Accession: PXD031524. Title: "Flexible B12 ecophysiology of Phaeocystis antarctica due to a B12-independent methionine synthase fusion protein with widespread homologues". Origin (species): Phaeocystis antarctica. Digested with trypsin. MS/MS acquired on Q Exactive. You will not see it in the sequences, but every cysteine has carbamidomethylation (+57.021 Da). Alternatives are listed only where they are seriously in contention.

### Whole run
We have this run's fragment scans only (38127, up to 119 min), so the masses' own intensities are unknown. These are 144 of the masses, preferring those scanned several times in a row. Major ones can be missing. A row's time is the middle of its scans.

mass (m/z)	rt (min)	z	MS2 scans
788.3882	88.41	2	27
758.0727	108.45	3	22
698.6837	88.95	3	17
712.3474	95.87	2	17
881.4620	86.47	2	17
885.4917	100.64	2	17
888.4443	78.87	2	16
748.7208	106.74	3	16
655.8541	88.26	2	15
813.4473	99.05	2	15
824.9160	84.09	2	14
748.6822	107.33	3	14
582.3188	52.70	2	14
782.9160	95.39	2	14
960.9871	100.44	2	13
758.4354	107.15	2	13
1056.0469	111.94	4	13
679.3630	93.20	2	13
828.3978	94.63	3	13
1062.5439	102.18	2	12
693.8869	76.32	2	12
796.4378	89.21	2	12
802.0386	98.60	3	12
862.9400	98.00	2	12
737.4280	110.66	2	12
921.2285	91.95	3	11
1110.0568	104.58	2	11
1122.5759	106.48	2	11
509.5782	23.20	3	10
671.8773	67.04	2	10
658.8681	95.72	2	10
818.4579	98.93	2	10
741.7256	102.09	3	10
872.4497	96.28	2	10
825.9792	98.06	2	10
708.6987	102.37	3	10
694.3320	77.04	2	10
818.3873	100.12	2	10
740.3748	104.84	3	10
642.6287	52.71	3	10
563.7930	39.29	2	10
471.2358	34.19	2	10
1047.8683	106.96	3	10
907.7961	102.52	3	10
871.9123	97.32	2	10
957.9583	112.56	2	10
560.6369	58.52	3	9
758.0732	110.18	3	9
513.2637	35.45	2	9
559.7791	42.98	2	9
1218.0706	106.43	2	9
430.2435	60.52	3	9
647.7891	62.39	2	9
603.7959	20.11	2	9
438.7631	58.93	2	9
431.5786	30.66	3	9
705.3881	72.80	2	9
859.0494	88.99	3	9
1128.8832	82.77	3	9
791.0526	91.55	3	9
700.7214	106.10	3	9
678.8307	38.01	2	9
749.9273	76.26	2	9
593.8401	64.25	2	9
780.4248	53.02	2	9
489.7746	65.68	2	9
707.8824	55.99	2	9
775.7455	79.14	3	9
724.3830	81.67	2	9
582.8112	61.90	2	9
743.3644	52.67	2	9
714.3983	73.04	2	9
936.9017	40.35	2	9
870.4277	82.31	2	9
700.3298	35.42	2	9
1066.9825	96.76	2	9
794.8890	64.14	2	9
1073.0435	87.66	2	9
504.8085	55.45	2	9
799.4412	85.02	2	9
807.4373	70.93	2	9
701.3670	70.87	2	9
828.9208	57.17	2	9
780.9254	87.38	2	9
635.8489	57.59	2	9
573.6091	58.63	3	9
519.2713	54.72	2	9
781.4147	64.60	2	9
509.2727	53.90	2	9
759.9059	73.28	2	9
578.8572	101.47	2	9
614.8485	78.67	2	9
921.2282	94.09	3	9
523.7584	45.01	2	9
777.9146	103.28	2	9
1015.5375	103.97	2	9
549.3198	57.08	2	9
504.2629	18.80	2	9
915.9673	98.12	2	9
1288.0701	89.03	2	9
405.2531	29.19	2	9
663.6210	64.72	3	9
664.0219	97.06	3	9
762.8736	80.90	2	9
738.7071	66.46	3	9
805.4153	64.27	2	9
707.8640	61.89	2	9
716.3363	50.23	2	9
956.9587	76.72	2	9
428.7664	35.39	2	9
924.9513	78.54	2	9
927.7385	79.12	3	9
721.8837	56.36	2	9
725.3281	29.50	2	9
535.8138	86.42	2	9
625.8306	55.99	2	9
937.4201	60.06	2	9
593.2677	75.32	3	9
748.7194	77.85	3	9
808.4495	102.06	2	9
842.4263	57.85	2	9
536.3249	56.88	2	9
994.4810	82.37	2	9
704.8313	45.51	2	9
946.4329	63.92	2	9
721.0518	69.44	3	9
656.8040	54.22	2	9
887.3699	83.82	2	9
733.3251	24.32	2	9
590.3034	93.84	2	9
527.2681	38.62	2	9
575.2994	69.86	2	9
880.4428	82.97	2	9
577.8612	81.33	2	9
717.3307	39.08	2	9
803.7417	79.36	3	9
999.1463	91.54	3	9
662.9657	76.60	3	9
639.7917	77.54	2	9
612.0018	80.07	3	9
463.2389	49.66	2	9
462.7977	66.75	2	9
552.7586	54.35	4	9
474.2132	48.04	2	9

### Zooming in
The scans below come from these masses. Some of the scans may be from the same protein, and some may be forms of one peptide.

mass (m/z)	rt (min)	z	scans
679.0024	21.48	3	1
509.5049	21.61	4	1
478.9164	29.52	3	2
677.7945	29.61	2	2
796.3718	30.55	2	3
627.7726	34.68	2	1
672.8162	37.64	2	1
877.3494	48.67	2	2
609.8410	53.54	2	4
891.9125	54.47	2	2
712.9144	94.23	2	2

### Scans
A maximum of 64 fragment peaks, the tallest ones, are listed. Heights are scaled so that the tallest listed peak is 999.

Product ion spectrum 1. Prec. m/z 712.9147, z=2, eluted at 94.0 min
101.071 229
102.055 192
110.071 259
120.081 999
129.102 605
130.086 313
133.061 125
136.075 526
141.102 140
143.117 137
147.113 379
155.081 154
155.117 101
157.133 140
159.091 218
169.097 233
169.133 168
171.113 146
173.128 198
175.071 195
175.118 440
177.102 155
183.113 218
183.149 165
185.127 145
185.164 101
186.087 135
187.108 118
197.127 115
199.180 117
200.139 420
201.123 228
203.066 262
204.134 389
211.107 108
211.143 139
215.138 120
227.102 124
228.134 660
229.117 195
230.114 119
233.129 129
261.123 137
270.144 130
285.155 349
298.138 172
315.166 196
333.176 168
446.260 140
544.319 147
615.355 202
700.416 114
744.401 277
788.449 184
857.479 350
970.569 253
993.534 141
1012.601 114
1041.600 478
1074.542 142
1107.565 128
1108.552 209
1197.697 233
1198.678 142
Fragment ions:
  101.07 imm(Q)
  102.06 imm(E)
  175.12 y1
  200.14 a2
  211.11 b2-NH3
  228.13 b2
  285.16 b3
  544.32 y5
  615.36 y6
  744.40 y7
  857.48 y8
  970.57 y9
  1041.60 y10
  1197.70 y12
Putative peptide: NLGVALLEAGLAQR
Est. probability: 99%
Source protein: Uncharacterized protein (PANT1444_LOCUS1369, A0A7S0HCE2)

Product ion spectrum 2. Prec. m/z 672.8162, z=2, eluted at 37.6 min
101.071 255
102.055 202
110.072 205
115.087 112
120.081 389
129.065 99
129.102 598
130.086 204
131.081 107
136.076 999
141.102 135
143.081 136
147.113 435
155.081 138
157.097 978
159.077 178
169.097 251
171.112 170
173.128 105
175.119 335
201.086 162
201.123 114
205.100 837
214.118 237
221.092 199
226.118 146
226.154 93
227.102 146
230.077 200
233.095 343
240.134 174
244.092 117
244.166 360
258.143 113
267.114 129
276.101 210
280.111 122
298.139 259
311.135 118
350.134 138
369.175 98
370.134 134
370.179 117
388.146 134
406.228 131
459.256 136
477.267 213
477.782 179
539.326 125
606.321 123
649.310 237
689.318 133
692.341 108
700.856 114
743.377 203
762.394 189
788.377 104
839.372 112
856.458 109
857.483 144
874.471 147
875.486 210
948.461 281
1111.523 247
Fragment ions:
  101.07 imm(Q)
  120.08 imm(F)
  129.10 y1-H2O
  130.09 y1-NH3
  147.11 y1
  171.11 b2
  240.13 b3-H2O
  258.14 b3
  692.34 y7
  839.37 y8
Putative peptide: IGSFTM(ox)AAMGQSK
Est. probability: 85%
Source protein: magnesium chelatase (PANT1444_LOCUS16355, A0A6T7T859)
Looks chimeric with: TMYGELGDASATK [z=2] - b2 233.10, y4 406.23, y5 477.27, y7 649.31, y8 762.39, y10 948.46, y11 1111.52

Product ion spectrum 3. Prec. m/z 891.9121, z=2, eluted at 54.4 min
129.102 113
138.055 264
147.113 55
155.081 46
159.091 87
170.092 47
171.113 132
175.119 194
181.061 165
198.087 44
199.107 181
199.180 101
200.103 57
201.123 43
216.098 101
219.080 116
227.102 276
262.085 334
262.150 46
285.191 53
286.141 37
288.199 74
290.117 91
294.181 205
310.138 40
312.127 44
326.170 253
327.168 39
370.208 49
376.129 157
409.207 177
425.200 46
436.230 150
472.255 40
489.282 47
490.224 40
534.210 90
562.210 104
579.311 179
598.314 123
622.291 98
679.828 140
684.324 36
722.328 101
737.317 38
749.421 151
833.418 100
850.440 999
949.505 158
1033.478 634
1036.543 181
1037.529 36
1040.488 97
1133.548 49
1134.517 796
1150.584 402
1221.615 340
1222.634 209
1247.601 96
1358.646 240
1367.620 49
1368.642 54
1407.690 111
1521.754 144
Fragment ions:
  159.09 imm(W)
  175.12 y1
  198.09 b2-CH4SO
  262.09 b2
  262.15 y2
  376.13 b3
  472.26 y4-NH3
  489.28 y4
  534.21 a4
  562.21 b4
  833.42 y7-NH3
  850.44 y7
  949.51 y8
  1036.54 y9
  1133.55 y10-NH3
  1150.58 y10
  1221.62 y11
  1407.69 y12
  1521.75 y13
Putative peptide: NM(ox)NWANSVPTYQVSR
Est. probability: 99%
Source protein: 2-oxoacid dehydrogenase acyltransferase catalytic domain-containing protein (PANT1444_LOCUS6240, A0A7S0ECH2)

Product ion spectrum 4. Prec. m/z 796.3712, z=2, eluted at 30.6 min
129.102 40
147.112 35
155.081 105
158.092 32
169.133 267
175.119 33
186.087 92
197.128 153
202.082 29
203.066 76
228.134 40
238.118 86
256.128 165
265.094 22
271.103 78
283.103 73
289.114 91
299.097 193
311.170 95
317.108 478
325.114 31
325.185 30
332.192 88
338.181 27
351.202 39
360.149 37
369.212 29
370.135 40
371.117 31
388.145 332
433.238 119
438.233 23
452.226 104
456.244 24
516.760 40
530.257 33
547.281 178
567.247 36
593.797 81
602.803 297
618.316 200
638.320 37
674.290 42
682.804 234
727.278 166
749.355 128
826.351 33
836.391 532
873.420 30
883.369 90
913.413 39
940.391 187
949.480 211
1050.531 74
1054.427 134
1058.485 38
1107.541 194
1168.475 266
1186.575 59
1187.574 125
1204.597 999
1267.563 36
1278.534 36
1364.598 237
Fragment ions:
  158.09 y1-NH3
  175.12 y1
  228.13 b3
  311.17 int(PVN)
  325.19 b4
  338.18 y2
  452.23 y3
  567.25 y4
  674.29 y12-NH3^2+
  682.80 y12^2+
  727.28 y5
  749.36 b9-NH3
  826.35 y6
  883.37 y7
  940.39 y8
  1054.43 y9
  1168.48 y10
  1364.60 y12
Putative peptide: GAVPVNNGGVCDNYR
Est. probability: 99%
Source protein: Nuclear migration protein nudC (PANT1444_LOCUS14304, A0A7S0HR82)

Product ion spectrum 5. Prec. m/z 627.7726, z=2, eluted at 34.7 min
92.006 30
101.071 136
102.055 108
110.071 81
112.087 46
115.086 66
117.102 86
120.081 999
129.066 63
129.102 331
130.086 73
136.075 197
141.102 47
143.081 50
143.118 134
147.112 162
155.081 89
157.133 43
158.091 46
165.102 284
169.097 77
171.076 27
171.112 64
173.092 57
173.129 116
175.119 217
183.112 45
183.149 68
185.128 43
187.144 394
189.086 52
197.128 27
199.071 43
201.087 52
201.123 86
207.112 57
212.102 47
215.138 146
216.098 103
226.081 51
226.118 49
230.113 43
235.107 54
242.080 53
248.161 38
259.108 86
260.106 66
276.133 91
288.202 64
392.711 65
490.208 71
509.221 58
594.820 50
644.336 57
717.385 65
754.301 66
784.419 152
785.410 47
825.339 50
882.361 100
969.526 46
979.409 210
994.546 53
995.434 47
Fragment ions:
  101.07 imm(Q)
  120.08 imm(F)
  129.10 y1-H2O
  130.09 y1-NH3
  147.11 y1
  201.12 y2-NH3
  226.12 int(PGA)
  259.11 b2-NH3
  276.13 b2
  490.21 y10^2+
  509.22 y4
  754.30 y7
  825.34 y8
  882.36 y9
  979.41 y10
Putative peptide: FQPGAGGMCMAK
Est. probability: 99%
Source protein: Uncharacterized protein (PANT1444_LOCUS1369, A0A7S0HCE2)

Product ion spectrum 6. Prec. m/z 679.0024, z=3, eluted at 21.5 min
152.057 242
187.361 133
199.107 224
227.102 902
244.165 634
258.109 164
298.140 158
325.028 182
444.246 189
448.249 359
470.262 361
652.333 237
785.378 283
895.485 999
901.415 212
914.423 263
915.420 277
Fragment ions:
  199.11 int(EP-CO)
  227.10 int(EP)
  244.17 y2
  298.14 int(PEA)
  448.25 y8^2+
  470.26 y4
  652.33 int(PEPEAK)
  785.38 b8
  895.49 y8
  914.42 b9
  915.42 b9 isotope
Putative peptide: AKEENGGVEPEPEAKPEPK
Est. probability: 90%
Source protein: Uncharacterized protein (PANT1444_LOCUS154, A0A7S0H509)

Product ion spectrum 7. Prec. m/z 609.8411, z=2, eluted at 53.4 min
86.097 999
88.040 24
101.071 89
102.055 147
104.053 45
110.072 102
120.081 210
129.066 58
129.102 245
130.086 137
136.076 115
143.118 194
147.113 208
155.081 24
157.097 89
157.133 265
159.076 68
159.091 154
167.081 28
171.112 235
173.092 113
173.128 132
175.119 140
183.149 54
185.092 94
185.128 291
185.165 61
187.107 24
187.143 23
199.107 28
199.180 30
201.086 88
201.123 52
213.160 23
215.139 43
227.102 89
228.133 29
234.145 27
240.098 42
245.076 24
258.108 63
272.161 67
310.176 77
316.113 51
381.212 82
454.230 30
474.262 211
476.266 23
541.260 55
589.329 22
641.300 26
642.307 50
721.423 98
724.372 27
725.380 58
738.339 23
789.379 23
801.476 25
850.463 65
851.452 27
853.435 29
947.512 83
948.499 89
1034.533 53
Fragment ions:
  86.10 imm(L/I)
  102.06 imm(E)
  129.10 y1-H2O
  130.09 y1-NH3
  136.08 imm(Y)
  147.11 y1
  157.10 int(SP-CO)
  157.13 a2
  159.08 int(AS)
  167.08 int(SP-H2O)
  185.09 int(SP)
  185.13 b2
  199.11 int(PE-CO)
  227.10 int(PE)
  228.13 int(LN)
  272.16 b3
  310.18 y2
  381.21 y3
  454.23 int(PELN)
  474.26 y8^2+
  721.42 y6
  725.38 b7
  850.46 y7
  947.51 y8
Putative peptide: IASPELNIAYK
Est. probability: 99%
Source protein: magnesium chelatase (PANT1444_LOCUS16355, A0A6T7T859)

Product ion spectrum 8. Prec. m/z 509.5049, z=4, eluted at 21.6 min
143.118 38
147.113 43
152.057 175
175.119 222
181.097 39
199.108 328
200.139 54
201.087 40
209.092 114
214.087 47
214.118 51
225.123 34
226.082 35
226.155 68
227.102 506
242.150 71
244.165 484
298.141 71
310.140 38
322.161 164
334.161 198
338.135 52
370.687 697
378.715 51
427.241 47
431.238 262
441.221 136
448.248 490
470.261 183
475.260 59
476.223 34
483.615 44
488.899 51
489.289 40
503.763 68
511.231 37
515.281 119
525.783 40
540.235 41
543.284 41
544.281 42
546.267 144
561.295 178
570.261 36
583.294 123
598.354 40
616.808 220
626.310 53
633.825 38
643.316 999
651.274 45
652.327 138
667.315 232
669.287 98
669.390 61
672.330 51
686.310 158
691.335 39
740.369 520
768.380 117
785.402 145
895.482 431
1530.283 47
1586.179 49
Same neutral mass as scan 6, at another charge and at about the same time. Recurring here: that scan's y2, y4, y8 and y8^2+.
Fragment ions:
  147.11 y1
  200.14 b2
  214.12 int(GGV)
  226.16 y2-H2O
  244.17 y2
  298.14 int(PEA)
  448.25 y8^2+
  470.26 y4
  503.76 y9-H2O^2+
  561.30 y10^2+
  598.35 y5
  616.81 y11-H2O^2+
  652.33 int(PEPEAK)
  669.29 b7-NH3
  669.39 y6
  686.31 b7
  895.48 y8
Putative peptide: AKEENGGVEPEPEAKPEPK
Est. probability: 99%
Source protein: Uncharacterized protein (PANT1444_LOCUS154, A0A7S0H509)

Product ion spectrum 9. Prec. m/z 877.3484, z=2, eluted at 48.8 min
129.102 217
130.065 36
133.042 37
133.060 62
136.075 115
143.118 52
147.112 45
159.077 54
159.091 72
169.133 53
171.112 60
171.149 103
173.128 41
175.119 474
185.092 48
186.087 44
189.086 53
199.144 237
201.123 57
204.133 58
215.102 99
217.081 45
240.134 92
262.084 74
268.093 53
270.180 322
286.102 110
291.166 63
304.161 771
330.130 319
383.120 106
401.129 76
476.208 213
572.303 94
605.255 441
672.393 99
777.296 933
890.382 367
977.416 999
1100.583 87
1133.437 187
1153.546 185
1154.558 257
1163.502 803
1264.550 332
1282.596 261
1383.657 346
Fragment ions:
  133.04 imm(C(cam))
  143.12 int(LG-CO)
  159.09 imm(W)
  171.11 int(LG)
  173.13 int(SL-CO)
  175.12 y1
  201.12 int(SL)
  215.10 b2
  262.08 int(CT)
  304.16 y2
  330.13 b3
  476.21 y4
  605.26 y5
  777.30 b6
  890.38 y8
  977.42 b8
  1163.50 y10
  1264.55 y11
Putative peptide: VDDCTWSLGDEGDER
Est. probability: 99%
Source protein: Nuclear migration protein nudC (PANT1444_LOCUS14304, A0A7S0HR82)

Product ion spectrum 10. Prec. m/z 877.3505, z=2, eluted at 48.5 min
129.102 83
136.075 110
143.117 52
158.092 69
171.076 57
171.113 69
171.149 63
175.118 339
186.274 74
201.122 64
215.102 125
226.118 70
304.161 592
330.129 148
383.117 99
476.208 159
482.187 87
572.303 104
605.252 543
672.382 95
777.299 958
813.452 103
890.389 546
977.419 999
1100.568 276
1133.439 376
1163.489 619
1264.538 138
Same precursor as scan 9 and at about the same time. Recurring here: scan 9's b3, y1, y2, y4, y5, y8, y10 and y11.
Fragment ions:
  143.12 int(LG-CO)
  158.09 y1-NH3
  171.11 int(LG)
  175.12 y1
  201.12 int(SL)
  215.10 b2
  304.16 y2
  330.13 b3
  476.21 y4
  605.25 y5
  890.39 y8
  1163.49 y10
  1264.54 y11
Putative peptide: VDDCTWSLGDEGDER
Est. probability: 99%
Source protein: Nuclear migration protein nudC (PANT1444_LOCUS14304, A0A7S0HR82)

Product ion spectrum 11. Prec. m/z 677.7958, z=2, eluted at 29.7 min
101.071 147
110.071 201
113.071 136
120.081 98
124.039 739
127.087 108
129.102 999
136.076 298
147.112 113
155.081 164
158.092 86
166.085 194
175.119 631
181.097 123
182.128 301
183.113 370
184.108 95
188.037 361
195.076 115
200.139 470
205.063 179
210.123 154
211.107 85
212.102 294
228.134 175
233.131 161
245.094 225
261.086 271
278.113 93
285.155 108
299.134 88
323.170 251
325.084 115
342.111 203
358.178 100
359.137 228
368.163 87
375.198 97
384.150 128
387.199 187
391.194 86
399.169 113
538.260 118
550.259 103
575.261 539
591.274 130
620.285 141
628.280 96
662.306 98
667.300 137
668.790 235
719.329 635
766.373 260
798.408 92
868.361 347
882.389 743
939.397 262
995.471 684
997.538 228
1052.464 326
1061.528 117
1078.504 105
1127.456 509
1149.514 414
Fragment ions:
  101.07 a1
  136.08 imm(Y)
  158.09 y1-NH3
  175.12 y1
  200.14 a2
  210.12 b2-H2O
  211.11 b2-NH3
  228.13 b2
  285.16 b3
  387.20 y3
  399.17 b4-NH3
  550.26 y4
  628.28 b7-NH3
  668.79 prec-H2O^2+
  868.36 y7
  939.40 y8
  1127.46 y10
Putative peptide: QVGMAGTCYPDR
Est. probability: 99%
Source protein: magnesium chelatase (PANT1444_LOCUS16355, A0A6T7T859)

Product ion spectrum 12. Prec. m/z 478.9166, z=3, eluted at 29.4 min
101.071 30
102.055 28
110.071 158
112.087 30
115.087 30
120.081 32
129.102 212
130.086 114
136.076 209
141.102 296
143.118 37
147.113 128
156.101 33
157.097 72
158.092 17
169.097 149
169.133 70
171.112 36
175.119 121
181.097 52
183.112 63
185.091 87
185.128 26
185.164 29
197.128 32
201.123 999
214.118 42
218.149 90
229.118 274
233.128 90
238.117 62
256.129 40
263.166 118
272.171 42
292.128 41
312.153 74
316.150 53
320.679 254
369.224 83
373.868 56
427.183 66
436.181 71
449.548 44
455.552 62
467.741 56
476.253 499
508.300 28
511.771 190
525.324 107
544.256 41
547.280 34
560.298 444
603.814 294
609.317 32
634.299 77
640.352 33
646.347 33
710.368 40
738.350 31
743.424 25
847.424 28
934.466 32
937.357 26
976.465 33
Fragment ions:
  112.09 imm(R-NH3)
  141.10 int(PA-CO)
  157.10 int(SP-CO)
  158.09 y1-NH3
  169.10 int(PA)
  169.13 int(PV-CO)
  175.12 y1
  185.09 int(SP)
  197.13 int(PV)
  201.12 a2
  229.12 b2
  238.12 int(SPA-H2O)
  256.13 int(SPA)
  263.17 y4^2+
  272.17 y2
  312.15 int(PVD)
  316.15 b3
  320.68 y5^2+
  369.22 y3
  373.87 y10^3+
  427.18 int(PVDD)
  467.74 y8-NH3^2+
  476.25 y8^2+
  508.30 y4-NH3
  511.77 y9^2+
  525.32 y4
  560.30 y10^2+
  603.81 y11^2+
  640.35 y5
  738.35 y6-NH3
  934.47 y8-NH3
Putative peptide: DLSPAPVDDRPPR
Est. probability: 99%
Source protein: Uncharacterized protein (PANT1444_LOCUS7635, A0A7S0EGB2)

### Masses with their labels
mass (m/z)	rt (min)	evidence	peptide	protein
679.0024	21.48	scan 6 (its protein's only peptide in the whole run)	AKEENGGVEPEPEAKPEPK	Uncharacterized protein (A0A7S0H509) (rests on one peptide)
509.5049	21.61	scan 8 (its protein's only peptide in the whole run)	AKEENGGVEPEPEAKPEPK	Uncharacterized protein (A0A7S0H509) (rests on one peptide)
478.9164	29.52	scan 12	DLSPAPVDDRPPR	Uncharacterized protein (A0A7S0EGB2)
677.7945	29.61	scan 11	QVGMAGTCYPDR	magnesium chelatase (A0A6T7T859)
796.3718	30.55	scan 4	GAVPVNNGGVCDNYR	Nuclear migration protein nudC (A0A7S0HR82)
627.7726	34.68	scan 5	FQPGAGGMCMAK	Uncharacterized protein (A0A7S0HCE2)
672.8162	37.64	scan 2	IGSFTM(ox)AAMGQSK	magnesium chelatase (A0A6T7T859)
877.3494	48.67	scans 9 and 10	VDDCTWSLGDEGDER	Nuclear migration protein nudC (A0A7S0HR82)
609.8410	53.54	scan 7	IASPELNIAYK	magnesium chelatase (A0A6T7T859)
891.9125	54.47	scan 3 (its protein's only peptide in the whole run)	NM(ox)NWANSVPTYQVSR	2-oxoacid dehydrogenase acyltransferase catalytic domain-containing protein (A0A7S0ECH2) (rests on one peptide)
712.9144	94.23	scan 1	NLGVALLEAGLAQR	Uncharacterized protein (A0A7S0HCE2)

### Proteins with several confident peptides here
- Scans 1 and 5: 2 peptides of Uncharacterized protein (PANT1444_LOCUS1369, A0A7S0HCE2). These scans cover residues 507-520 and 630-641 of its 806 residues.
- Scans 2, 7 and 11: 3 peptides of magnesium chelatase (PANT1444_LOCUS16355, A0A6T7T859). These scans cover residues 162-174, 547-557 and 662-673 of its 685 residues.
- Scans 4, 9 and 10: 2 peptides of Nuclear migration protein nudC (PANT1444_LOCUS14304, A0A7S0HR82). These scans cover residues 156-170 and 223-237 of its 329 residues.